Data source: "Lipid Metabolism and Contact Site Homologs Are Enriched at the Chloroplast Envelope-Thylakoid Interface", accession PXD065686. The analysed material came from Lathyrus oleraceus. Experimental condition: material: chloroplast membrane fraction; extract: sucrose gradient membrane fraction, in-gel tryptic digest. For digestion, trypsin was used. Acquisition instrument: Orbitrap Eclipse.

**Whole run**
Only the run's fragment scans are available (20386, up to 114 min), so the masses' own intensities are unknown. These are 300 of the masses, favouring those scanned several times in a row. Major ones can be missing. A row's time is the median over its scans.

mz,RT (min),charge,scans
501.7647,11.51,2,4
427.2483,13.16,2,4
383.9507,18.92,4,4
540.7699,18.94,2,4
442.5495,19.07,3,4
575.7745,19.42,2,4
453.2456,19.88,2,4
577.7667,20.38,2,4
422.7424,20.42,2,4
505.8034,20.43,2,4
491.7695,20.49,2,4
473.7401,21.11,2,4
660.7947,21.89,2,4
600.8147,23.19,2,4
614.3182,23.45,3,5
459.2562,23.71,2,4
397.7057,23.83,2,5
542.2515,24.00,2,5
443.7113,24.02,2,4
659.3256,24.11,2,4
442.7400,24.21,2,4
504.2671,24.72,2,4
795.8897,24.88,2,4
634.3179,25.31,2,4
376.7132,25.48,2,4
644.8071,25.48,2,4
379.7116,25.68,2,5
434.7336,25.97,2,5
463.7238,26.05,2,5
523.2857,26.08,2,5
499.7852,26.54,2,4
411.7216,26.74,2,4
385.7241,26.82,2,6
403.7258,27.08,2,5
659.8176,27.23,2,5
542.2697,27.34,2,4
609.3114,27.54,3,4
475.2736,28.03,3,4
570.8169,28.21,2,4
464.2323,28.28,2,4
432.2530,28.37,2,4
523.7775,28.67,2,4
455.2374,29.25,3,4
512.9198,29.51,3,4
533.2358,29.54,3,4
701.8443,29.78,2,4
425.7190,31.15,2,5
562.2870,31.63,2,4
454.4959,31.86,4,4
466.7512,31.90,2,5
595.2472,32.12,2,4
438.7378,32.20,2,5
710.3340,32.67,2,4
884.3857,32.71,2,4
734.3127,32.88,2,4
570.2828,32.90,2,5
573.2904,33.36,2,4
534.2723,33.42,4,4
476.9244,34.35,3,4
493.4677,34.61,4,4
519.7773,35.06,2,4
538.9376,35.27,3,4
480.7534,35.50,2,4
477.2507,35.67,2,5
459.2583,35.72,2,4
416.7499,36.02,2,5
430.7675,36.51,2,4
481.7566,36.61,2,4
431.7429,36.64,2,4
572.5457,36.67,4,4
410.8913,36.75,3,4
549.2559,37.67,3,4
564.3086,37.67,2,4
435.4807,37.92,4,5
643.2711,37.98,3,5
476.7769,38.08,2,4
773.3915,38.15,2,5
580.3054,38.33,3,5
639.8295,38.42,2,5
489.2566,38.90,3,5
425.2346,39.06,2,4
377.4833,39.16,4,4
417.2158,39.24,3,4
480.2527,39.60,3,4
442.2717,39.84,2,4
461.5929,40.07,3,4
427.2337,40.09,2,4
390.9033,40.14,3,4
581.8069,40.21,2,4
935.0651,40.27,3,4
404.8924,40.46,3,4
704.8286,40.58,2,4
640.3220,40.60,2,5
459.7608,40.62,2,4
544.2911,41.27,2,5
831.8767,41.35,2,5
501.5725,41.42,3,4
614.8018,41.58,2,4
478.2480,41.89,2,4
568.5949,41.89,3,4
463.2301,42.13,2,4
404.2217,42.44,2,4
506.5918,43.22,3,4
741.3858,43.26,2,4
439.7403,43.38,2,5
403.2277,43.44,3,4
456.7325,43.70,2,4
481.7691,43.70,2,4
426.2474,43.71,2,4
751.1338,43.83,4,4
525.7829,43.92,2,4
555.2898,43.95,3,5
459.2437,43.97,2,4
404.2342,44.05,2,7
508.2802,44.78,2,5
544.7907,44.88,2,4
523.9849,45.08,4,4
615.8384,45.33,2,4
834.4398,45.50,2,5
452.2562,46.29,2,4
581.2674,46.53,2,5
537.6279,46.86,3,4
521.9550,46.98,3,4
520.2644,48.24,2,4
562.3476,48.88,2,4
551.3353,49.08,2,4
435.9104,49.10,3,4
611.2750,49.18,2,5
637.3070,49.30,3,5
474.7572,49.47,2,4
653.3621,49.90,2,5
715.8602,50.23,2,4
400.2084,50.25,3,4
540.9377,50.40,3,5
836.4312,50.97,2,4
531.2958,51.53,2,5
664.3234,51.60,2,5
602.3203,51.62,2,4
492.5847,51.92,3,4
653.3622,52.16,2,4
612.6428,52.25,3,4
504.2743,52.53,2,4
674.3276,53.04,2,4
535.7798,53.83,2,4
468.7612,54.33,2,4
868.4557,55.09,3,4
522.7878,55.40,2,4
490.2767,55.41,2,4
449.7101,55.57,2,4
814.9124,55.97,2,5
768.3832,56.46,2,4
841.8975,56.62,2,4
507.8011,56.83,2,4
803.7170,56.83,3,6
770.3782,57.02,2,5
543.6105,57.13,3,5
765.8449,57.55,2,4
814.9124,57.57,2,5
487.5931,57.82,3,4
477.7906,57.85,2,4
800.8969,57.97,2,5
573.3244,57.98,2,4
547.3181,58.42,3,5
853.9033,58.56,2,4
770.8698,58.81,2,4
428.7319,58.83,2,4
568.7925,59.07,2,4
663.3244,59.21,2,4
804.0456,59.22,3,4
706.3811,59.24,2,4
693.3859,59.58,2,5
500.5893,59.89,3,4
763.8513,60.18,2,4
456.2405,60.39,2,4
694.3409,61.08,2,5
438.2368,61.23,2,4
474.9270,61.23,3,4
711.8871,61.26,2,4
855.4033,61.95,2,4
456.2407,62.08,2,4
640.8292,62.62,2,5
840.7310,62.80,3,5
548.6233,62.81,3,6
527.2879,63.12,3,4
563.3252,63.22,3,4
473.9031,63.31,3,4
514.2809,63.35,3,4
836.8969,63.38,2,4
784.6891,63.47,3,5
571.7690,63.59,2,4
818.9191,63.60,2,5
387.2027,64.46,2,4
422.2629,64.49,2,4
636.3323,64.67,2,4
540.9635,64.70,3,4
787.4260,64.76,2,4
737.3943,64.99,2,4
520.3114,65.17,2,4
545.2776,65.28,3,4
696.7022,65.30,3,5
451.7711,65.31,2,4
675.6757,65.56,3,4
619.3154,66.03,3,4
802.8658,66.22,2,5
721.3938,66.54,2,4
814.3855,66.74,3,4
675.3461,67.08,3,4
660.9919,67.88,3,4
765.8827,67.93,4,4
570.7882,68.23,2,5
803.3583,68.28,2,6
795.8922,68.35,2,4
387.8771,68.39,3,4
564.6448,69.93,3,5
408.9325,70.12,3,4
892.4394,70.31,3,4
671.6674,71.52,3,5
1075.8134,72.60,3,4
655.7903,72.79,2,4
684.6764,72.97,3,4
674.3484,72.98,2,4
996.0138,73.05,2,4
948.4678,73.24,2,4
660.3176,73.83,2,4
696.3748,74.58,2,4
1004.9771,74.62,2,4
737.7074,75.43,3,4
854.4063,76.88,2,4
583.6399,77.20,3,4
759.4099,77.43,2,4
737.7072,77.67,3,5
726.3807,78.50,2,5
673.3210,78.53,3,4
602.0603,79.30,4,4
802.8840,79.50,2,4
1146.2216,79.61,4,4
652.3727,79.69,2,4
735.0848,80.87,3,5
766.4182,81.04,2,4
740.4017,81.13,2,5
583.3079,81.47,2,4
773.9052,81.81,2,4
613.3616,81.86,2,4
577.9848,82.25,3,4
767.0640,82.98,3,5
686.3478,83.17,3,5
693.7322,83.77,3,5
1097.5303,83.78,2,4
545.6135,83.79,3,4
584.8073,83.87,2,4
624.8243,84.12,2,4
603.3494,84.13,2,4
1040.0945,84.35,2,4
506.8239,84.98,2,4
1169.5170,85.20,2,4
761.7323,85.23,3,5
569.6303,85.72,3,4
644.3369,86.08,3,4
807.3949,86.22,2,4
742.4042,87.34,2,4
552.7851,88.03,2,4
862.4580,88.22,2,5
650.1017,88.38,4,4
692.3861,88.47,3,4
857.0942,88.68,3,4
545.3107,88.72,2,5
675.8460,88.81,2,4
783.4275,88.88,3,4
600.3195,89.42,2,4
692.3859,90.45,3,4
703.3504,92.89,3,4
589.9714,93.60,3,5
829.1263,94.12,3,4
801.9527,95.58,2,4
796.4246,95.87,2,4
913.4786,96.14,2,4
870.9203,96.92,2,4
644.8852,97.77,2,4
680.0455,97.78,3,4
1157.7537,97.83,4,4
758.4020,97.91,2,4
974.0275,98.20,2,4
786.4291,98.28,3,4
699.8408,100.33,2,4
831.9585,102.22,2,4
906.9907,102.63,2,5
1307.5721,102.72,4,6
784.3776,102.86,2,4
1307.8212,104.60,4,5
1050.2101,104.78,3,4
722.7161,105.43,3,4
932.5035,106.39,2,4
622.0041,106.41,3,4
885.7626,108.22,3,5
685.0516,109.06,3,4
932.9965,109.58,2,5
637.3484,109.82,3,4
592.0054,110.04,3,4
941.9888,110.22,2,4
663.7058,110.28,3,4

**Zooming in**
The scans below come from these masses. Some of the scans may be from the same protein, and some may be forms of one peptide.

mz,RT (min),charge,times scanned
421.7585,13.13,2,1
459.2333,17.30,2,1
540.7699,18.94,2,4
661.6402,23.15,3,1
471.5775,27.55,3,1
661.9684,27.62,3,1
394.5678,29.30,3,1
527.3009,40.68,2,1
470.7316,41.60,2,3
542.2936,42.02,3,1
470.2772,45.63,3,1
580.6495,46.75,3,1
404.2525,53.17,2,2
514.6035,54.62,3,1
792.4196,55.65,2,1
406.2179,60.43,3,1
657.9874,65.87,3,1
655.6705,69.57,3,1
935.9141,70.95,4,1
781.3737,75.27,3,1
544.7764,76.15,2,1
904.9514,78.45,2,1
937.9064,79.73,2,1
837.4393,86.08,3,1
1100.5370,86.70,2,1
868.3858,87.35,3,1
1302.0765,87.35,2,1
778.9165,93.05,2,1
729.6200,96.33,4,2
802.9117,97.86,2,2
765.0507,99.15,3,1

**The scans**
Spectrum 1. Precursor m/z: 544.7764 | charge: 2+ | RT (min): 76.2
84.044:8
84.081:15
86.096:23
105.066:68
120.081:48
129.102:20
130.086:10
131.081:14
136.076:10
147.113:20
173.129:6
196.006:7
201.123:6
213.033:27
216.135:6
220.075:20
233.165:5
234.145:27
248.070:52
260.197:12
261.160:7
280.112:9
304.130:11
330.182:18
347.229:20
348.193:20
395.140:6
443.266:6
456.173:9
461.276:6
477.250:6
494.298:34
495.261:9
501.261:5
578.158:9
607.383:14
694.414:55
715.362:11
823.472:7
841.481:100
Peak annotations: {"84.081": "imm(K-NH3)", "86.096": "imm(L/I)", "120.081": "imm(F)", "129.102": "y1-H2O", "130.086": "y1-NH3", "147.113": "y1", "173.129": "int SI-CO", "201.123": "int SI", "216.135": "y2-H2O", "220.075": "a2", "233.165": "int IF-CO", "234.145": "y2", "248.070": "b2", "261.160": "int IF", "330.182": "int FSI-H2O", "347.229": "y3", "348.193": "int FSI", "395.140": "b3", "461.276": "int SIFL", "494.298": "y4", "495.261": "int FSIF", "501.261": "y8^2+", "607.383": "y5", "694.414": "y6", "823.472": "y7-H2O", "841.481": "y7"}
Peptide candidates:
  SC(+57.02)FSIFLSK [0.99]
Source protein: Protein Ycf2 (ycf2, A0A0F6NGE9)

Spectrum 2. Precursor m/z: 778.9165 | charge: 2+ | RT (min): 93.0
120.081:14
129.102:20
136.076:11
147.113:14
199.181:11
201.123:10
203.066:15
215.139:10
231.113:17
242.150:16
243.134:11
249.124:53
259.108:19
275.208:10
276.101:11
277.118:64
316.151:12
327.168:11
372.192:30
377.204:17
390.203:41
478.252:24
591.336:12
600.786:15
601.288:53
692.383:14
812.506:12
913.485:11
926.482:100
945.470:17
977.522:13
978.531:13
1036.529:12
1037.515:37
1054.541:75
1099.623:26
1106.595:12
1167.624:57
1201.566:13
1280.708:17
Peak annotations: {"120.081": "imm(F)", "129.102": "y1-H2O", "147.113": "y1", "215.139": "int TL", "242.150": "int LQ", "249.124": "a2", "259.108": "b2-H2O", "277.118": "b2", "372.192": "b3-H2O", "377.204": "y3", "390.203": "b3", "478.252": "y4", "591.336": "y5", "692.383": "y6", "926.482": "y8", "1036.529": "y9-H2O", "1037.515": "y9-NH3", "1054.541": "y9", "1167.624": "y10", "1280.708": "y11"}
Peptide candidates:
  EFLLQFSTLTTEK [0.99]
Source protein: Protein Ycf2 (ycf2, A0A0F6NGE9)

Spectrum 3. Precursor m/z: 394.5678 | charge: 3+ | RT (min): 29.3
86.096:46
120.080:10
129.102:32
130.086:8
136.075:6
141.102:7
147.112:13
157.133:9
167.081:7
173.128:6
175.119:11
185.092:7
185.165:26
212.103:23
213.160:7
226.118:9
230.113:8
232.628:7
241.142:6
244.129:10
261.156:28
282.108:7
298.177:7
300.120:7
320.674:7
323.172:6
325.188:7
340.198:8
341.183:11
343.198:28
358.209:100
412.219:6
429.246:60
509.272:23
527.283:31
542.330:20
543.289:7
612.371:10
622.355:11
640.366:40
Peak annotations: {"86.096": "imm(L/I)", "129.102": "y1-H2O", "130.086": "y1-NH3", "147.112": "y1", "167.081": "int PS-H2O", "185.092": "int PS", "212.103": "int PN", "244.129": "y2-NH3", "261.156": "y2", "282.108": "int DPS-H2O", "298.177": "int PSL", "300.120": "int DPS", "325.188": "b3-H2O", "340.198": "y3-H2O", "341.183": "y3-NH3", "343.198": "b3", "358.209": "y3", "412.219": "y4-NH3", "429.246": "y4", "509.272": "b5-H2O", "527.283": "b5", "542.330": "y5", "612.371": "a6", "622.355": "b6-H2O", "640.366": "b6"}
Peptide candidates:
  KVDPSLIAPNK [0.99]
Source protein: Protein Ycf2 (ycf2, A0A0F6NGE9)

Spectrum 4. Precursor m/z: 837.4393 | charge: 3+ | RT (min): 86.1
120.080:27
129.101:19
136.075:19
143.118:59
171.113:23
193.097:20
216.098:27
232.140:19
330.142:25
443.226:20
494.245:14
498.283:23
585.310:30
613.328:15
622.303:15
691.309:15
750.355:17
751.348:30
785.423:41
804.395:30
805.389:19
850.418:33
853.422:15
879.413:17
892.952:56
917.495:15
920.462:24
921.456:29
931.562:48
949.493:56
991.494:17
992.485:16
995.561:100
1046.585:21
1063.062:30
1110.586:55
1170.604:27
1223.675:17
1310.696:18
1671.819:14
Peak annotations: {"129.101": "y1-H2O", "136.075": "imm(Y)", "143.118": "a2", "171.113": "b2", "216.098": "int SQ", "330.142": "int SQN", "443.226": "int SQNL", "498.283": "y8^2+", "585.310": "y4", "613.328": "b6", "785.423": "y6", "892.952": "y15^2+", "917.495": "y16-CH4SO^2+", "931.562": "y8-CH4SO", "949.493": "y16^2+", "995.561": "y8", "1046.585": "y9-CH4SO", "1063.062": "y18^2+", "1110.586": "y9", "1170.604": "y20^2+", "1223.675": "y10", "1310.696": "y11", "1671.819": "y14"}
Peptide candidates:
  AVSQNLLLSNC(+57.02)SIDPISIYM(+15.99)KK [0.99]
Source protein: Protein Ycf2 (ycf2, A0A0F6NGE9)

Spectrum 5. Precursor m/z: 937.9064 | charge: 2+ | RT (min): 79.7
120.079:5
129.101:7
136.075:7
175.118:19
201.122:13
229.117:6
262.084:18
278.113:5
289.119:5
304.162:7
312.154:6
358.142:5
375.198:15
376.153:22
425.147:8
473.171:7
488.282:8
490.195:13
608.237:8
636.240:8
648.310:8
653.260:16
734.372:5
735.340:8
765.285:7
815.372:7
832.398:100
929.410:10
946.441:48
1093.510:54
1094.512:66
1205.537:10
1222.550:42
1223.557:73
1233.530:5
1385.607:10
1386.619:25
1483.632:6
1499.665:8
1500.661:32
Peak annotations: {"120.079": "imm(F)", "136.075": "imm(Y)", "175.118": "y1", "201.122": "a2", "229.117": "b2", "262.084": "int M(+15.99)N", "278.113": "int NY", "304.162": "y2", "312.154": "b3-CH4SO", "358.142": "b3-H2O", "375.198": "y3", "376.153": "b3", "425.147": "int M(+15.99)NY", "473.171": "b4-NH3", "488.282": "y4", "490.195": "b4", "636.240": "b5-NH3", "648.310": "y5", "653.260": "b5", "735.340": "y6", "815.372": "y7-NH3", "832.398": "y7", "946.441": "y8", "1093.510": "y9", "1094.512": "y9 iso1", "1205.537": "y10-NH3", "1222.550": "y10", "1385.607": "y11", "1499.665": "y12"}
Peptide candidates:
  DLM(+15.99)NYEFNPSC(+57.02)LAER [0.99]
Source protein: Protein Ycf2 (ycf2, A0A0F6NGE9)

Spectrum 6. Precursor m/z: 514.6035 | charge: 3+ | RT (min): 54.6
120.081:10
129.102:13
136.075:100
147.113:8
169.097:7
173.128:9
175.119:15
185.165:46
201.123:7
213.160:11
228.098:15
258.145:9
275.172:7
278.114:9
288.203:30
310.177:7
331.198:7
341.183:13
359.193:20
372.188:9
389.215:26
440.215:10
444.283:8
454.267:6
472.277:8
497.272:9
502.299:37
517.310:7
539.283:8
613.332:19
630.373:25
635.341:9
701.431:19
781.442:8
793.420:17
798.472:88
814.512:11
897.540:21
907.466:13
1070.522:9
Peak annotations: {"129.102": "y1-H2O", "136.075": "imm(Y)", "147.113": "y1", "173.128": "a2", "201.123": "b2", "258.145": "y2-NH3", "275.172": "y2", "278.114": "int YN", "331.198": "a4", "341.183": "b4-H2O", "359.193": "b4", "372.188": "y3-NH3", "389.215": "y3", "444.283": "a5", "454.267": "b5-H2O", "472.277": "b5", "502.299": "y4", "613.332": "y5-NH3", "635.341": "b6", "793.420": "y6", "907.466": "y7", "1070.522": "y8"}
Peptide candidates:
  ISSALYNYQINQK [0.99]
Source protein: Acetyl-coenzyme A carboxylase carboxyl transferase subunit beta, chloroplastic (accD, P18823)

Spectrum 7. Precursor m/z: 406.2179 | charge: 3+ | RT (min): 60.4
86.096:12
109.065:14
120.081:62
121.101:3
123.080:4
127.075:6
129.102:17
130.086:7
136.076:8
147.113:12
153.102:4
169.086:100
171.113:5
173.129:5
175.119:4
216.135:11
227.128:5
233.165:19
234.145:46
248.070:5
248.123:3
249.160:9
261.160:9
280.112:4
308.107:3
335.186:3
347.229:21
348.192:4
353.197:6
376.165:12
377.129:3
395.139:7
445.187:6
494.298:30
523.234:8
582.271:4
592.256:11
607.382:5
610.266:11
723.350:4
Compared with scan 1, this peptide measures about 128.09 Da heavier. Recurring here: scan 1's y1, y2, y3, y4 and y5. Shifted by that mass: that scan's b2 to 376.165 (b3 here), b3 to 523.234 (b4 here).
Peak annotations: {"86.096": "imm(L/I)", "109.065": "y2-NH3^2+", "120.081": "imm(F)", "129.102": "y1-H2O", "130.086": "y1-NH3", "147.113": "y1", "216.135": "b2", "233.165": "int IF-CO", "234.145": "y2", "248.070": "int SC(+57.02)", "261.160": "int IF", "280.112": "int C(+57.02)F-CO", "308.107": "int C(+57.02)F", "347.229": "y3", "348.192": "int FSI", "376.165": "b3", "377.129": "int SC(+57.02)F-H2O", "395.139": "int SC(+57.02)F", "494.298": "y4", "523.234": "b4", "582.271": "a5", "592.256": "b5-H2O", "607.382": "y5", "610.266": "b5", "723.350": "b6"}
Peptide candidates:
  KSC(+57.02)FSIFLSK [0.99]
Source protein: Protein Ycf2 (ycf2, A0A0F6NGE9)

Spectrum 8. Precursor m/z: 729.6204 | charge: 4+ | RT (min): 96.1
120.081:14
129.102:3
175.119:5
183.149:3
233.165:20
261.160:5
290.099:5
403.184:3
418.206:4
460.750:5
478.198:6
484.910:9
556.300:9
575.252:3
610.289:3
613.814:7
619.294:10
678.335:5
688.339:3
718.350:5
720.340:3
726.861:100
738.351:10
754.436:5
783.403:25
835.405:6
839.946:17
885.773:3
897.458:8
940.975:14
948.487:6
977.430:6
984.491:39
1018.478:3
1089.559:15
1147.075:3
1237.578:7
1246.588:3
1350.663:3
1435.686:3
Peak annotations: {"120.081": "imm(F)", "175.119": "y1", "233.165": "a2", "261.160": "b2", "290.099": "int SSD", "403.184": "int ISSD", "418.206": "b7^2+", "478.198": "int SM(+15.99)KD", "484.910": "y11^3+", "556.300": "y8^2+", "610.289": "b11-H2O^2+", "613.814": "y9^2+", "619.294": "b11^2+", "678.335": "y10^2+", "718.350": "y11-NH3^2+", "720.340": "b6-H2O", "726.861": "y11^2+", "738.351": "b6", "754.436": "y5", "783.403": "y12^2+", "835.405": "b7", "839.946": "y13^2+", "885.773": "y22^3+", "897.458": "y14^2+", "940.975": "y15^2+", "948.487": "b8", "984.491": "y16^2+", "1089.559": "y18^2+", "1147.075": "y19^2+", "1237.578": "b11", "1350.663": "b12", "1435.686": "y11-NH3"}
Peptide candidates:
  FLSM(+15.99)KDPISSDIIPEDELDRFYLR [0.99]
Source protein: Protein Ycf2 (ycf2, A0A0F6NGE9)

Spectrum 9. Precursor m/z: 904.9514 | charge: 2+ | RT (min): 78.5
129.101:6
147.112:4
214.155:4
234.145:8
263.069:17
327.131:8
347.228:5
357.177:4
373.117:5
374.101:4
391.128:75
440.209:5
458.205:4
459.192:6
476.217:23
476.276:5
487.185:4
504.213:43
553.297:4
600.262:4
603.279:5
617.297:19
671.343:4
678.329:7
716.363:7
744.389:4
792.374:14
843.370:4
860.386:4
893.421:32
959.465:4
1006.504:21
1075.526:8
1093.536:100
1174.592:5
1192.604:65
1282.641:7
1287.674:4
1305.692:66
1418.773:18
Peak annotations: {"129.101": "y1-H2O", "147.112": "y1", "234.145": "y2", "263.069": "b2", "327.131": "b3-CH4SO", "347.228": "y3", "357.177": "int DQI", "373.117": "b3-H2O", "374.101": "b3-NH3", "391.128": "b3", "476.217": "a4", "476.276": "y4", "487.185": "b4-NH3", "504.213": "b4", "553.297": "b5-CH4SO", "617.297": "b5", "678.329": "y6", "716.363": "b6", "792.374": "y7", "893.421": "y8", "1006.504": "y9", "1075.526": "y10-H2O", "1093.536": "y10", "1174.592": "y11-H2O", "1192.604": "y11", "1287.674": "y12-H2O", "1305.692": "y12", "1418.773": "y13"}
Peptide candidates:
  M(+15.99)DQILVSLTNSDELSK [0.99]
Source protein: Protein Ycf2 (ycf2, A0A0F6NGE9)

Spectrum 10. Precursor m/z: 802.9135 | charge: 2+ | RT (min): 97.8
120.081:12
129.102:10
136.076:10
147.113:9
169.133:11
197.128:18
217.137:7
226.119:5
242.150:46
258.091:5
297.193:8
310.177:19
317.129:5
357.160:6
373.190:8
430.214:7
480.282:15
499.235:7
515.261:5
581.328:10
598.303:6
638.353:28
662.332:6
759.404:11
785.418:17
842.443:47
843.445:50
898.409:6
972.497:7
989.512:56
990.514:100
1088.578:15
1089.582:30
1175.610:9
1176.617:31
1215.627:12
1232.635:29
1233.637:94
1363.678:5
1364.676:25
Peak annotations: {"120.081": "imm(F)", "129.102": "y1-H2O", "136.076": "imm(Y)", "147.113": "y1", "242.150": "b3", "310.177": "y2", "373.190": "b4", "430.214": "b5", "480.282": "y4", "499.235": "b6-H2O", "581.328": "y5", "598.303": "b7-H2O", "638.353": "y6", "785.418": "y7", "842.443": "y8", "843.445": "y8 iso1", "989.512": "y9", "1088.578": "y10", "1175.610": "y11", "1232.635": "y12", "1363.678": "y13"}
Peptide candidates:
  GALMGSVFGFGTGLYK [0.99]
Source protein: Uncharacterized protein (KIW84_020287, A0A9D4Y4L1)

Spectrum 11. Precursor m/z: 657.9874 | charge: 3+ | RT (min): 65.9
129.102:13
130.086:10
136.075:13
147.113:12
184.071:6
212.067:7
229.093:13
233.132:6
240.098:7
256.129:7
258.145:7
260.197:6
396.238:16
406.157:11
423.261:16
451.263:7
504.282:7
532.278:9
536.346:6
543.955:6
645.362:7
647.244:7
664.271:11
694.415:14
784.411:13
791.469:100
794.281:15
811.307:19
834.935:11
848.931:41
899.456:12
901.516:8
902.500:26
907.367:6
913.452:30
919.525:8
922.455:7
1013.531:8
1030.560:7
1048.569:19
Peak annotations: {"129.102": "y1-H2O", "130.086": "y1-NH3", "136.075": "imm(Y)", "147.113": "y1", "212.067": "b2-NH3", "229.093": "b2", "256.129": "int PGT", "260.197": "y2", "396.238": "y7^2+", "423.261": "y3", "451.263": "y8-H2O^2+", "532.278": "int PGTIY", "536.346": "y4", "645.362": "int PGTIYL", "647.244": "b6-NH3", "664.271": "b6", "694.415": "y6", "791.469": "y7", "794.281": "b7-NH3", "811.307": "b7", "901.516": "y8-H2O", "902.500": "y8-NH3", "907.367": "b8-NH3", "919.525": "y8", "1030.560": "y9-H2O", "1048.569": "y9"}
Peptide candidates:
  NNSGYQM(+15.99)IEQPGTIYLK [0.99]
Source protein: Protein Ycf2 (ycf2, A0A0F6NGE9)

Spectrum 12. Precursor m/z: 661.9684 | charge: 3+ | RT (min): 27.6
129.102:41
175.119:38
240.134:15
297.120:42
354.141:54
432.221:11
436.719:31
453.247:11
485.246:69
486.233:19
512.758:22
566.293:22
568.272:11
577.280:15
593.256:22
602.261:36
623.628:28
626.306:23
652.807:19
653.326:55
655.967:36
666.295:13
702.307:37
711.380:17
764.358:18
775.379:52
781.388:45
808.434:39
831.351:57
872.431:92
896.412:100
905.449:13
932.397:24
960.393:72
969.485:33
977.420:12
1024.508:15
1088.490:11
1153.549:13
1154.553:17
Peak annotations: {"175.119": "y1", "486.233": "b4", "512.758": "y8^2+", "566.293": "y4", "568.272": "y9-H2O^2+", "577.280": "y9^2+", "593.256": "b10-H2O^2+", "602.261": "b10^2+", "623.628": "y15^3+", "653.326": "y5", "655.967": "prec-H2O^3+", "666.295": "b11^2+", "702.307": "b6", "764.358": "y6-NH3", "781.388": "y6", "831.351": "b7", "896.412": "y7", "932.397": "a8", "960.393": "b8", "1024.508": "y8", "1088.490": "b9", "1153.549": "y9", "1154.553": "y9 iso1"}
Peptide candidates:
  DRVDSEEEKDQSYIDR [0.99]
Source protein: Acetyl-coenzyme A carboxylase carboxyl transferase subunit beta, chloroplastic (accD, P18823)

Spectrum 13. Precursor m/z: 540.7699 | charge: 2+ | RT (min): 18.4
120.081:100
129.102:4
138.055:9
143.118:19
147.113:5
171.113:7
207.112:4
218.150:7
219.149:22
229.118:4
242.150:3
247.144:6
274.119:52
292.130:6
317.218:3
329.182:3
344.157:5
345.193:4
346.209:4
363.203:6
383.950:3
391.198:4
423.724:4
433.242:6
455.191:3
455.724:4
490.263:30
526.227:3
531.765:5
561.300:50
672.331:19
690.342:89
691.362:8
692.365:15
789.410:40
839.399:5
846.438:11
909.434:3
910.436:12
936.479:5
Peak annotations: {"120.081": "imm(F)", "129.102": "y1-H2O", "147.113": "y1", "218.150": "y2", "219.149": "int FV-CO", "229.118": "int VE", "247.144": "int FV", "274.119": "b3-H2O", "292.130": "b3", "329.182": "y3-NH3", "344.157": "int AGSQ", "346.209": "y3", "363.203": "a4", "391.198": "b4", "433.242": "y4", "490.263": "y5", "531.765": "prec-H2O^2+", "561.300": "y6", "672.331": "y7-H2O", "690.342": "y7", "789.410": "y8", "936.479": "y9"}
Peptide candidates:
  GSFVEAGSQAK [0.99]
Source protein: Uncharacterized protein (KIW84_020287, A0A9D4Y4L1)
Looks chimeric with: AVAM(+15.99)SATDGLK/2 at m/z 540.27, with b2 171.113, b3 242.150, y3 317.218, y7 691.362, y9 909.434

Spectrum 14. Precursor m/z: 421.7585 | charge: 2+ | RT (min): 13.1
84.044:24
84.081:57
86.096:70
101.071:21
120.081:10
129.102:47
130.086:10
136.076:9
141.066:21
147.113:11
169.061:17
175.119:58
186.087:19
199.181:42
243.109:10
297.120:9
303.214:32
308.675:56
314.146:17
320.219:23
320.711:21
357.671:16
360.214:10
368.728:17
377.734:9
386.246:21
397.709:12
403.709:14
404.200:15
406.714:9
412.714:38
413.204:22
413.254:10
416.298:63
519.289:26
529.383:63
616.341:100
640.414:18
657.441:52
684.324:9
Peak annotations: {"84.044": "imm(E-H2O)", "84.081": "imm(K-NH3)", "86.096": "imm(L/I)", "175.119": "y1", "199.181": "a2", "303.214": "y2", "308.675": "y5^2+", "519.289": "y4", "616.341": "y5"}
Peptide candidates:
  ILPSEKR [0.95]
Source protein: Protein Ycf2 (ycf2, A0A0F6NGE9)
Looks chimeric with: ANQILKR/2 at m/z 421.76, with b2 186.087, b3 314.146, y3 416.298, y4 529.383, y5 657.441

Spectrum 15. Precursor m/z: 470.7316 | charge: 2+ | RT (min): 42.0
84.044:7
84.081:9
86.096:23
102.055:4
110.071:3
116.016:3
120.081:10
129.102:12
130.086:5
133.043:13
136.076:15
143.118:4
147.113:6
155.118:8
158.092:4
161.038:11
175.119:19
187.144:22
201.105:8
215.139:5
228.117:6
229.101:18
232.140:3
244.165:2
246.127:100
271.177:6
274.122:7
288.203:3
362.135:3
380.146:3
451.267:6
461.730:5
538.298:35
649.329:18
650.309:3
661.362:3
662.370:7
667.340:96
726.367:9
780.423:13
Peak annotations: {"84.044": "imm(E-H2O)", "86.096": "imm(L/I)", "102.055": "imm(E)", "133.043": "a1", "136.076": "imm(Y)", "158.092": "y1-NH3", "175.119": "y1", "246.127": "a2", "271.177": "y2-NH3", "274.122": "b2", "288.203": "y2", "362.135": "int ESY-H2O", "380.146": "int ESY", "451.267": "y3", "461.730": "prec-H2O^2+", "538.298": "y4", "649.329": "y5-H2O", "650.309": "y5-NH3", "667.340": "y5", "780.423": "y6"}
Peptide candidates:
  C(+57.02)IESYLR [0.99]
Source protein: Acetyl-coenzyme A carboxylase carboxyl transferase subunit beta, chloroplastic (accD, P18823)

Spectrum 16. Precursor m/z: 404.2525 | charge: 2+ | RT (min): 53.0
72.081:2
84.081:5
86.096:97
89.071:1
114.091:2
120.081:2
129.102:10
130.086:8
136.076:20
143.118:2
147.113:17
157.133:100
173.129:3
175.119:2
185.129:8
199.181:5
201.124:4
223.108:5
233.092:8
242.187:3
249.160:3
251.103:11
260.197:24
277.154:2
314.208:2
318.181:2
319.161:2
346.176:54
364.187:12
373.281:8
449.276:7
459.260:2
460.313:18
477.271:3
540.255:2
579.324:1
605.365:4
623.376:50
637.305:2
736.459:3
Peak annotations: {"84.081": "imm(K-NH3)", "86.096": "imm(L/I)", "129.102": "y1-H2O", "130.086": "y1-NH3", "136.076": "imm(Y)", "147.113": "y1", "157.133": "a2", "173.129": "int SL-CO", "185.129": "b2", "201.124": "int SL", "223.108": "int YS-CO", "233.092": "int YS-H2O", "242.187": "y2-H2O", "249.160": "int IY-CO", "251.103": "int YS", "260.197": "y2", "277.154": "int IY", "314.208": "int SLI", "346.176": "int IYS-H2O", "364.187": "int IYS", "373.281": "y3", "460.313": "y4", "477.271": "int IYSL", "605.365": "y5-H2O", "623.376": "y5", "736.459": "y6"}
Peptide candidates:
  AIYSLIK [0.99]
Source protein: Protein Ycf2 (ycf2, A0A0F6NGE9)

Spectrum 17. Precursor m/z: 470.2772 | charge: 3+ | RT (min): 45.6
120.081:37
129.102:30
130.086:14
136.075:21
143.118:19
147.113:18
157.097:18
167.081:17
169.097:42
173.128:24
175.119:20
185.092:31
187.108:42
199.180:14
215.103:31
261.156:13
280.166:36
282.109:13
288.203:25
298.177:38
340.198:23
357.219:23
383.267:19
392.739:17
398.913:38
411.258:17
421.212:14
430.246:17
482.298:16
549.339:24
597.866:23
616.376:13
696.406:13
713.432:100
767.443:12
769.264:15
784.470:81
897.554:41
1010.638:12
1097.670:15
Peak annotations: {"129.102": "y1-H2O", "130.086": "y1-NH3", "147.113": "y1", "157.097": "int PS-CO", "167.081": "int PS-H2O", "169.097": "int AP", "185.092": "int PS", "187.108": "a2", "215.103": "b2", "261.156": "y2", "280.166": "int PSL-H2O", "298.177": "int PSL", "340.198": "int PNK", "357.219": "y6^2+", "392.739": "y7^2+", "398.913": "y11^3+", "411.258": "int PSLI", "482.298": "int PSLIA", "549.339": "y10^2+", "597.866": "y11^2+", "616.376": "y5", "713.432": "y6", "767.443": "y7-NH3", "784.470": "y7", "897.554": "y8", "1010.638": "y9", "1097.670": "y10"}
Peptide candidates:
  VDPSLIAPNKLNK [0.99]
Source protein: Protein Ycf2 (ycf2, A0A0F6NGE9)

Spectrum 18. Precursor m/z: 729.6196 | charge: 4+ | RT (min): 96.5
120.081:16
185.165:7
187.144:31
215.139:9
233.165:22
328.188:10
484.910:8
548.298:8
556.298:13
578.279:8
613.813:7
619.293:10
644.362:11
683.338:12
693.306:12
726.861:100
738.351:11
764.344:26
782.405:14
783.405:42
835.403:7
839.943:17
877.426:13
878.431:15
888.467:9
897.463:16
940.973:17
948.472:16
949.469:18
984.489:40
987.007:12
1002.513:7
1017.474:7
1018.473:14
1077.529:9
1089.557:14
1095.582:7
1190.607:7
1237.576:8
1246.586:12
The same precursor as scan 8 and at about the same time. The peaks in common include scan 8's y11^2+, y11^3+, y12^2+, y13^2+, y14^2+, y15^2+, y16^2+ and y18^2+.
Peak annotations: {"120.081": "imm(F)", "233.165": "a2", "328.188": "y7^3+", "484.910": "y11^3+", "556.298": "y8^2+", "613.813": "y9^2+", "619.293": "b11^2+", "726.861": "y11^2+", "738.351": "b6", "783.405": "y12^2+", "835.403": "b7", "839.943": "y13^2+", "897.463": "y14^2+", "940.973": "y15^2+", "984.489": "y16^2+", "1089.557": "y18^2+", "1237.576": "b11"}
Peptide candidates:
  FLSM(+15.99)KDPISSDIIPEDELDRFYLR [0.90]
Source protein: Protein Ycf2 (ycf2, A0A0F6NGE9)
Looks chimeric with: TIPVTEQQVLQAIADTSDQK/3 at m/z 729.05, with b2 215.139, y5 578.279, y6 693.306, y7 764.344, y8 877.426

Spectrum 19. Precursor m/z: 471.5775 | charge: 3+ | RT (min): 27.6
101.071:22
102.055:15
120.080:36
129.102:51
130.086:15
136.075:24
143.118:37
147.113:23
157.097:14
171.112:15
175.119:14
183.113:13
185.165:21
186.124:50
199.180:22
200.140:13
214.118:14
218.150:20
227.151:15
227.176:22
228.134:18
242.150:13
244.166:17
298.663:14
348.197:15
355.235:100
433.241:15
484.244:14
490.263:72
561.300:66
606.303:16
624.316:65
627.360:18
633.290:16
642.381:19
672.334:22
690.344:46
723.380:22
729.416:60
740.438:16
Against scan 13, this peptide measures about 332.19 Da heavier. Shared peaks include that scan's y1, y2, y4, y5, y6 and y7. Moved by the same mass: scan 13's b3 to 624.316 (b6 here), b4 to 723.380 (b7 here).
Peak annotations: {"101.071": "imm(Q)", "102.055": "imm(E)", "120.080": "imm(F)", "129.102": "y1-H2O", "130.086": "y1-NH3", "147.113": "y1", "200.140": "y2-H2O", "218.150": "y2", "433.241": "y4", "490.263": "y5", "561.300": "y6", "606.303": "b6-H2O", "624.316": "b6", "672.334": "y7-H2O", "690.344": "y7", "723.380": "b7"}
Peptide candidates:
  GFKGSFVEAGSQAK [0.99]
Source protein: Uncharacterized protein (KIW84_020287, A0A9D4Y4L1)

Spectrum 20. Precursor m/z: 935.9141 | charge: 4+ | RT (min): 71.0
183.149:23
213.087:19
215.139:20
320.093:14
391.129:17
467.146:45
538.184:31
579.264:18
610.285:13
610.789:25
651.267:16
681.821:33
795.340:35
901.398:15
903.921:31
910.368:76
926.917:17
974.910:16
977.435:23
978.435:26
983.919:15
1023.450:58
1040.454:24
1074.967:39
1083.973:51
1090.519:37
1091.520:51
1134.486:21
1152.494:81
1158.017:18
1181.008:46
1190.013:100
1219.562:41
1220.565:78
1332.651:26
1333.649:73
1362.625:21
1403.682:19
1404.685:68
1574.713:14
Peak annotations: {"213.087": "int PD", "215.139": "a2", "579.264": "y5", "681.821": "y12^2+", "795.340": "y7", "901.398": "b16-H2O^2+", "910.368": "y8", "974.910": "b17-H2O^2+", "983.919": "b17^2+", "1023.450": "y9", "1040.454": "b18^2+", "1074.967": "b19-H2O^2+", "1083.973": "b19^2+", "1134.486": "y10-H2O", "1152.494": "y10", "1181.008": "b21-H2O^2+", "1190.013": "b21^2+", "1362.625": "y12", "1574.713": "y14"}
Peptide candidates:
  ELGSEEESSKDRLDEDM(+15.99)LSPDPIELDSEEESSK [0.90]
Source protein: Acetyl-coenzyme A carboxylase carboxyl transferase subunit beta, chloroplastic (accD, P18823)
Looks chimeric with: GAVERDDYALELAM(+15.99)GDE/2 at m/z 935.41, with y4 467.146, y5 538.184, y6 651.267, b9 977.435, b10 1090.519, b11 1219.562, b12 1332.651, b13 1403.682

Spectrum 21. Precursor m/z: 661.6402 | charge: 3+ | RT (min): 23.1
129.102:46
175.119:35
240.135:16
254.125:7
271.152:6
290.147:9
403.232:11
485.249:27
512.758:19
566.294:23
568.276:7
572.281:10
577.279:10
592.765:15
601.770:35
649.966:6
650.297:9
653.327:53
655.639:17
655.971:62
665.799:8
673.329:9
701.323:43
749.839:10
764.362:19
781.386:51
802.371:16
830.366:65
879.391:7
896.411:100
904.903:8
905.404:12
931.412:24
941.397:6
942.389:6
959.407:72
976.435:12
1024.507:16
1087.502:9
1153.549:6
Peak annotations: {"175.119": "y1", "254.125": "b2-NH3", "271.152": "b2", "290.147": "y2", "403.232": "y3", "485.249": "b4", "512.758": "y8^2+", "566.294": "y4", "568.276": "y9-H2O^2+", "572.281": "b5", "577.279": "y9^2+", "592.765": "b10-H2O^2+", "601.770": "b10^2+", "653.327": "y5", "655.639": "prec-H2O^3+", "655.971": "prec-NH3^3+", "665.799": "b11^2+", "673.329": "a6", "701.323": "b6", "749.839": "y12^2+", "764.362": "y6-NH3", "781.386": "y6", "802.371": "a7", "830.366": "b7", "879.391": "y7-NH3", "896.411": "y7", "904.903": "b15^2+", "905.404": "b15^2+ iso1", "931.412": "a8", "941.397": "b8-H2O", "942.389": "b8-NH3", "959.407": "b8", "1024.507": "y8", "1087.502": "b9", "1153.549": "y9"}
Peptide candidates:
  NRVDSEEEKDQSYIDR [0.99]
Source protein: Acetyl-coenzyme A carboxylase carboxyl transferase subunit beta, chloroplastic (accD, P18823)

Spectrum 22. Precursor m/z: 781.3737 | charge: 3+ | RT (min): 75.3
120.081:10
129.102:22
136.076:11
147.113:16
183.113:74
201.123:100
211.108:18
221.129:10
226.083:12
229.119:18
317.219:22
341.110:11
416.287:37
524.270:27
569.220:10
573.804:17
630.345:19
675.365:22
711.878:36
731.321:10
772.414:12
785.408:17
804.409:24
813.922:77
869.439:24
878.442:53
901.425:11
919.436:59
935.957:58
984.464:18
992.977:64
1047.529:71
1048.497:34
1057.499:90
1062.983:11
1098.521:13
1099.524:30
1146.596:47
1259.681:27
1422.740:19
Peak annotations: none made
Peptide candidates: no confident match

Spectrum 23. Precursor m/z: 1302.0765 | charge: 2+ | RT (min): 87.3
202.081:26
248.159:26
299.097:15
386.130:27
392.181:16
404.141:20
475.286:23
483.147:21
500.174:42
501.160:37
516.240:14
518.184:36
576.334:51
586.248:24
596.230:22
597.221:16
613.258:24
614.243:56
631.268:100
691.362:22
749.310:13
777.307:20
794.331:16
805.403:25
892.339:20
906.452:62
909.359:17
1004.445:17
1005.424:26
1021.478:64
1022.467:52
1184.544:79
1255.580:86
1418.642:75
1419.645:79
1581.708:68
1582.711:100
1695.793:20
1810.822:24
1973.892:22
Peak annotations: {"202.081": "int SN", "248.159": "y2", "299.097": "b3-H2O", "386.130": "b4-H2O", "392.181": "int IYD", "404.141": "b4", "475.286": "y4", "500.174": "b5-H2O", "501.160": "b5-NH3", "518.184": "b5", "576.334": "y5", "613.258": "b6-H2O", "614.243": "b6-NH3", "631.268": "b6", "691.362": "y6", "777.307": "b7-NH3", "794.331": "b7", "805.403": "y7", "892.339": "b8-NH3", "906.452": "y8", "909.359": "b8", "1005.424": "b9-NH3", "1021.478": "y9", "1184.544": "y10", "1255.580": "y11", "1418.642": "y12", "1419.645": "y12 iso1", "1581.708": "y13", "1582.711": "y13 iso1"}
Peptide candidates:
  DSNSNIYDIYYAYDTNDTNITK [0.99]
Source protein: Acetyl-coenzyme A carboxylase carboxyl transferase subunit beta, chloroplastic (accD, P18823)

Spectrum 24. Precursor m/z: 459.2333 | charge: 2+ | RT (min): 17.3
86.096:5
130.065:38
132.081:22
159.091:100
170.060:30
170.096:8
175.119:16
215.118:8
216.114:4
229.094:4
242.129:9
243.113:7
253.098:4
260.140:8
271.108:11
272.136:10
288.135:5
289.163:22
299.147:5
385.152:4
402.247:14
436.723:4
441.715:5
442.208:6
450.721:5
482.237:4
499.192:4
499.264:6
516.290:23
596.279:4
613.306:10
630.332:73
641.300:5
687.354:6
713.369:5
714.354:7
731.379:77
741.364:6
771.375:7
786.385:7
Peak annotations: {"86.096": "imm(L/I)", "159.091": "imm(W)", "175.119": "y1", "229.094": "int NN", "260.140": "a2", "272.136": "y2-NH3", "288.135": "b2", "289.163": "y2", "385.152": "b3-NH3", "402.247": "y3", "450.721": "prec-NH3^2+", "499.192": "b4-NH3", "499.264": "y4-NH3", "516.290": "y4", "613.306": "y5-NH3", "630.332": "y5", "713.369": "y6-H2O", "714.354": "y6-NH3", "731.379": "y6"}
Peptide candidates:
  WTNNINR [0.99]
Source protein: Acetyl-coenzyme A carboxylase carboxyl transferase subunit beta, chloroplastic (accD, P18823)

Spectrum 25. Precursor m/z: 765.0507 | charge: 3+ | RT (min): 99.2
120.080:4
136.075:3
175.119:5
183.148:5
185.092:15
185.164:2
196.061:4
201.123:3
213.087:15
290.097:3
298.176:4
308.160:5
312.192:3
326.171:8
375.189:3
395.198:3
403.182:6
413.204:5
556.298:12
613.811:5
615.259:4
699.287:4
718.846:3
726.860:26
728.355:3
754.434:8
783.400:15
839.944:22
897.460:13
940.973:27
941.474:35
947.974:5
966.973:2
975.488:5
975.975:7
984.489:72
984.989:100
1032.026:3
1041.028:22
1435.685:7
Against scan 18, this peptide measures about 622.32 Da lighter. Recurring here: that scan's y8^2+, y9^2+, y11^2+, y12^2+, y13^2+, y14^2+, y15^2+ and y16^2+. Shifted by that mass: that scan's b7 to 213.087 (b2 here), b11 to 615.259 (b6 here).
Peak annotations: {"120.080": "imm(F)", "136.075": "imm(Y)", "175.119": "y1", "185.092": "a2", "201.123": "int IS", "213.087": "b2", "290.097": "int SSD", "298.176": "a3", "308.160": "b3-H2O", "326.171": "b3", "403.182": "int ISSD", "413.204": "b4", "556.298": "y8^2+", "613.811": "y9^2+", "615.259": "b6", "699.287": "int PEDELD", "726.860": "y11^2+", "754.434": "y5", "783.400": "y12^2+", "839.944": "y13^2+", "897.460": "y14^2+", "940.973": "y15^2+", "941.474": "y15^2+ iso1", "975.488": "y16-H2O^2+", "975.975": "y16-NH3^2+", "984.489": "y16^2+", "984.989": "y16^2+ iso1", "1032.026": "y17-H2O^2+", "1041.028": "y17^2+", "1435.685": "y11-NH3"}
Peptide candidates:
  DPISSDIIPEDELDRFYLR [0.99]
Source protein: Protein Ycf2 (ycf2, A0A0F6NGE9)

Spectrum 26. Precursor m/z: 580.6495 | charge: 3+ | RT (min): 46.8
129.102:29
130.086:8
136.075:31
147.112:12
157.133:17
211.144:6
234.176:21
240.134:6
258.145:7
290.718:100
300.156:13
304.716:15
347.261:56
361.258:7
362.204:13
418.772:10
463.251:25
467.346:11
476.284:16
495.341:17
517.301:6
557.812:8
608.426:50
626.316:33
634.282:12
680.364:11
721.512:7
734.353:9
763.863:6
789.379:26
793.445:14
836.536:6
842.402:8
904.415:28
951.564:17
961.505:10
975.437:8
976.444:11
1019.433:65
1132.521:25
Peak annotations: {"129.102": "y1-H2O", "130.086": "y1-NH3", "136.075": "imm(Y)", "147.112": "y1", "211.144": "int PL", "258.145": "y2-NH3", "304.716": "b5^2+", "361.258": "b6^2+", "362.204": "y3", "418.772": "b7^2+", "463.251": "y4", "467.346": "a4", "476.284": "b8^2+", "495.341": "b4", "557.812": "b9^2+", "608.426": "b5", "626.316": "y5", "721.512": "b6", "789.379": "y6", "836.536": "b7", "951.564": "b8", "1019.433": "y8", "1132.521": "y9"}
Peptide candidates:
  RKPLLLDDYYTSQK [0.99]
Source protein: Protein Ycf2 (ycf2, A0A0F6NGE9)

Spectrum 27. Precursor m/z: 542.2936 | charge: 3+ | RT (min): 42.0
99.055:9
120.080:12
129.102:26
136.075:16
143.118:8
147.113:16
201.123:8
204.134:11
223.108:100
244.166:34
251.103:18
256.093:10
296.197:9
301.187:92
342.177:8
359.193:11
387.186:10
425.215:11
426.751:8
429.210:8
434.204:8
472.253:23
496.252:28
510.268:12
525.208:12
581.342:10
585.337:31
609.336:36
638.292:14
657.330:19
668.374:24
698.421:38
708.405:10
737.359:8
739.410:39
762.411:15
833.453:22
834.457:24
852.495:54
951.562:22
Peak annotations: {"129.102": "y1-H2O", "147.113": "y1", "244.166": "y2", "342.177": "int NNL", "425.215": "int STHV", "426.751": "y8^2+", "429.210": "int SNNL", "581.342": "y5", "668.374": "y6", "739.410": "y7", "852.495": "y8", "951.562": "y9"}
Peptide candidates:
  GSTSNNLVIASTHVPK [0.90]
Source protein: Protein Ycf2 (ycf2, A0A0F6NGE9)

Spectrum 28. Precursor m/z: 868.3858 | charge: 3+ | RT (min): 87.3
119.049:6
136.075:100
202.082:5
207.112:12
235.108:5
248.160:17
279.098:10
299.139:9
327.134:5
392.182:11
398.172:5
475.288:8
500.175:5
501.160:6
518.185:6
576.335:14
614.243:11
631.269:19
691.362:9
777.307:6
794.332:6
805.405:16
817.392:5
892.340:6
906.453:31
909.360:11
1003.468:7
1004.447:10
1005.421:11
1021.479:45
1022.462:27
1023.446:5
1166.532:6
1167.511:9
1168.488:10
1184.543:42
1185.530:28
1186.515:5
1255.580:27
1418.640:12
Same neutral mass as scan 23, at another charge and at about the same time. The peaks in common include that scan's y5, y6, y7, y8, y9, y10, y11 and y12.
Peak annotations: {"136.075": "imm(Y)", "202.082": "int SN", "207.112": "int YA-CO", "235.108": "int YA", "248.160": "y2", "279.098": "int YD", "299.139": "int YY-CO", "327.134": "int YY", "392.182": "int IYD", "398.172": "int YYA", "475.288": "y4", "500.175": "b5-H2O", "501.160": "b5-NH3", "518.185": "b5", "576.335": "y5", "614.243": "b6-NH3", "631.269": "b6", "691.362": "y6", "777.307": "b7-NH3", "794.332": "b7", "805.405": "y7", "892.340": "b8-NH3", "906.453": "y8", "909.360": "b8", "1003.468": "y9-H2O", "1005.421": "b9-NH3", "1021.479": "y9", "1166.532": "y10-H2O", "1168.488": "b10-NH3", "1184.543": "y10", "1255.580": "y11", "1418.640": "y12"}
Peptide candidates:
  DSNSNIYDIYYAYDTNDTNITK [0.99]
Source protein: Acetyl-coenzyme A carboxylase carboxyl transferase subunit beta, chloroplastic (accD, P18823)

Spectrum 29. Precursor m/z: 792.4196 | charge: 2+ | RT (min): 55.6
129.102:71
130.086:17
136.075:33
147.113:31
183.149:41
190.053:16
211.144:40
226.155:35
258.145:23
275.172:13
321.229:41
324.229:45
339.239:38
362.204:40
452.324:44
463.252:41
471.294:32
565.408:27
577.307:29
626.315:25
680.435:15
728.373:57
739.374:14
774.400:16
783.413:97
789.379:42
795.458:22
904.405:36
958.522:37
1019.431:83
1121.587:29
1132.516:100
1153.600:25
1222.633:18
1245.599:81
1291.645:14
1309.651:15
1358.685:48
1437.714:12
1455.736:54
Compared with scan 26, the neutral mass is about 156.10 Da lighter. Shared peaks include scan 26's y1, y3, y4, y5, y6, y8 and y9. Moved by the same mass: scan 26's b4 to 339.239 (b3 here), b5 to 452.324 (b4 here), b6 to 565.408 (b5 here), b7 to 680.435 (b6 here), b8 to 795.458 (b7 here).
Peak annotations: {"129.102": "y1-H2O", "130.086": "y1-NH3", "136.075": "imm(Y)", "147.113": "y1", "183.149": "int PL-CO", "211.144": "int PL", "226.155": "b2", "258.145": "y2-NH3", "275.172": "y2", "321.229": "b3-H2O", "324.229": "int PLL", "339.239": "b3", "362.204": "y3", "452.324": "b4", "463.252": "y4", "565.408": "b5", "626.315": "y5", "680.435": "b6", "728.373": "y12^2+", "783.413": "prec-H2O^2+", "789.379": "y6", "795.458": "b7", "904.405": "y7", "958.522": "b8", "1019.431": "y8", "1121.587": "b9", "1132.516": "y9", "1222.633": "b10", "1245.599": "y10", "1358.685": "y11", "1437.714": "b12", "1455.736": "y12"}
Peptide candidates:
  KPLLLDDYYTSQK [0.99]
Source protein: Protein Ycf2 (ycf2, A0A0F6NGE9)

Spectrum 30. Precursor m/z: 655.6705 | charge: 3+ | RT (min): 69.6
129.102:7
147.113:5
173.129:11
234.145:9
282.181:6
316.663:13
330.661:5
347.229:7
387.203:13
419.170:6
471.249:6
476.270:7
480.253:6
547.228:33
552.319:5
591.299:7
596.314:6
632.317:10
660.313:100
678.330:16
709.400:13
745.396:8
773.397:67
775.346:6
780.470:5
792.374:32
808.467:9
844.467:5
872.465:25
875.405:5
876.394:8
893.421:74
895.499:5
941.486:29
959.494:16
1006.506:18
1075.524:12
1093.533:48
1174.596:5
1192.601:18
Compared with scan 9, this peptide measures about 156.10 Da heavier. Recurring here: scan 9's y3, y4, y6, y7, y8, y9, y10 and y11. Moved by the same mass: that scan's b2 to 419.170 (b3 here), b3 to 547.228 (b4 here), b4 to 660.313 (b5 here), b5 to 773.397 (b6 here), b6 to 872.465 (b7 here).
Peak annotations: {"129.102": "y1-H2O", "147.113": "y1", "234.145": "y2", "330.661": "b5^2+", "347.229": "y3", "387.203": "b6^2+", "419.170": "b3", "471.249": "b8-H2O^2+", "476.270": "y4", "480.253": "b8^2+", "547.228": "b4", "591.299": "y5", "596.314": "b5-CH4SO", "632.317": "a5", "660.313": "b5", "678.330": "y6", "709.400": "b6-CH4SO", "773.397": "b6", "775.346": "y7-NH3", "792.374": "y7", "808.467": "b7-CH4SO", "844.467": "a7", "872.465": "b7", "875.405": "y8-H2O", "876.394": "y8-NH3", "893.421": "y8", "895.499": "b8-CH4SO", "941.486": "b8-H2O", "959.494": "b8", "1006.506": "y9", "1075.524": "y10-H2O", "1093.533": "y10", "1174.596": "y11-H2O", "1192.601": "y11"}
Peptide candidates:
  RM(+15.99)DQILVSLTNSDELSK [0.99]
Source protein: Protein Ycf2 (ycf2, A0A0F6NGE9)

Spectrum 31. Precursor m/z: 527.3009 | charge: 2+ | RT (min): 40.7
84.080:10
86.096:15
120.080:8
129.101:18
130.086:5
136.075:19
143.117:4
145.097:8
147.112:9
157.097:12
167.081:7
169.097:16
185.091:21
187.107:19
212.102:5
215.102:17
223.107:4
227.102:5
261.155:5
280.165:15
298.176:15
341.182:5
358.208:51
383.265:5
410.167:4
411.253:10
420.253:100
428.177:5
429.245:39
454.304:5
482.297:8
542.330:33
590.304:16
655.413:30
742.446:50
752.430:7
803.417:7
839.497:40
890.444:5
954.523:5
Against scan 3, the neutral mass is about 128.09 Da lighter. Shared peaks include that scan's y1, y2, y3, y4 and y5. Shifted by that mass: that scan's b3 to 215.102 (b2 here).
Peak annotations: {"84.080": "imm(K-NH3)", "86.096": "imm(L/I)", "129.101": "y1-H2O", "130.086": "y1-NH3", "147.112": "y1", "157.097": "int PS-CO", "167.081": "int PS-H2O", "169.097": "int AP", "185.091": "int PS", "187.107": "a2", "212.102": "int PN", "215.102": "b2", "261.155": "y2", "280.165": "int PSL-H2O", "298.176": "int PSL", "341.182": "y3-NH3", "358.208": "y3", "420.253": "y8^2+", "429.245": "y4", "482.297": "int PSLIA", "542.330": "y5", "655.413": "y6", "742.446": "y7", "839.497": "y8", "954.523": "y9"}
Peptide candidates:
  VDPSLIAPNK [0.99]
Source protein: Protein Ycf2 (ycf2, A0A0F6NGE9)

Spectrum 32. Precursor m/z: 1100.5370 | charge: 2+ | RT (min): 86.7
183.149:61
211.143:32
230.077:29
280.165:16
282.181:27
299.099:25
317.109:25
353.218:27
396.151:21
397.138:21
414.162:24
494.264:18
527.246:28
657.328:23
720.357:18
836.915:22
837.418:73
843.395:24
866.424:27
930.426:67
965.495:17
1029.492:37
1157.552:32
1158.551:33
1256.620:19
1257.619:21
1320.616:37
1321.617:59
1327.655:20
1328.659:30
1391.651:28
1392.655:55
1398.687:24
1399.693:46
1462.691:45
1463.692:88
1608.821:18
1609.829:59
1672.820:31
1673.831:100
Peak annotations: none made
Peptide candidates: unassigned

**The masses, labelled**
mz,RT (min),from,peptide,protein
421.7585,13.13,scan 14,ILPSEKR,ycf2
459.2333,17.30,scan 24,WTNNINR,accD
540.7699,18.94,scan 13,GSFVEAGSQAK,Uncharacterized protein (A0A9D4Y4L1)
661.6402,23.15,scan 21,NRVDSEEEKDQSYIDR,accD
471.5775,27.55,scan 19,GFKGSFVEAGSQAK,Uncharacterized protein (A0A9D4Y4L1)
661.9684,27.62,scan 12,DRVDSEEEKDQSYIDR,accD
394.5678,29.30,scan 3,KVDPSLIAPNK,ycf2
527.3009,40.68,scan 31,VDPSLIAPNK,ycf2
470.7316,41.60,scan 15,C(+57.02)IESYLR,accD
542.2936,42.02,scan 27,GSTSNNLVIASTHVPK,ycf2
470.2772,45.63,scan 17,VDPSLIAPNKLNK,ycf2
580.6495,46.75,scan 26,RKPLLLDDYYTSQK,ycf2
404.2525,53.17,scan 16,AIYSLIK,ycf2
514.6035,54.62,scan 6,ISSALYNYQINQK,accD
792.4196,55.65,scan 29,KPLLLDDYYTSQK,ycf2
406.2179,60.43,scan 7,KSC(+57.02)FSIFLSK,ycf2
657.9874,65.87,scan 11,NNSGYQM(+15.99)IEQPGTIYLK,ycf2
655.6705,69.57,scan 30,RM(+15.99)DQILVSLTNSDELSK,ycf2
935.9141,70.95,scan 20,ELGSEEESSKDRLDEDM(+15.99)LSPDPIELDSEEESSK,accD
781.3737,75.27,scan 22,no label,-
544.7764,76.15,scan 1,SC(+57.02)FSIFLSK,ycf2
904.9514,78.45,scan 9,M(+15.99)DQILVSLTNSDELSK,ycf2
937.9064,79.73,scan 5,DLM(+15.99)NYEFNPSC(+57.02)LAER,ycf2
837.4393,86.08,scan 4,AVSQNLLLSNC(+57.02)SIDPISIYM(+15.99)KK,ycf2
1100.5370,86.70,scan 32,no label,-
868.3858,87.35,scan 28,DSNSNIYDIYYAYDTNDTNITK,accD
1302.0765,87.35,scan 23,DSNSNIYDIYYAYDTNDTNITK,accD
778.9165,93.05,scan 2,EFLLQFSTLTTEK,ycf2
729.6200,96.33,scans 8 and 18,FLSM(+15.99)KDPISSDIIPEDELDRFYLR,ycf2
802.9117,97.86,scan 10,GALMGSVFGFGTGLYK,Uncharacterized protein (A0A9D4Y4L1)
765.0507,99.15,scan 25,DPISSDIIPEDELDRFYLR,ycf2

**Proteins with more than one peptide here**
- Scans 1, 2, 3, 4, 5, 7, 8, 9, 11, 14, 16, 17, 18, 25, 26, 27, 29, 30 and 31: 18 peptides of Protein Ycf2 (ycf2, A0A0F6NGE9). These scans cover residues 508-521, 728-734, 754-763, 1001-1007, 1038-1084, 1093-1107, 1243-1266, 1312-1341 and 1445-1466 of its 1822 residues.
- Scans 6, 12, 15, 20, 21, 23, 24 and 28: 7 peptides of Acetyl-coenzyme A carboxylase carboxyl transferase subunit beta, chloroplastic (accD, P18823). These scans cover residues 53-74, 77-90, 293-341, 385-400 and 486-498 of its 590 residues.
- Scans 10, 13 and 19: 3 peptides of Uncharacterized protein (KIW84_020287, A0A9D4Y4L1). These scans cover residues 47-62 and 65-78 of its 202 residues.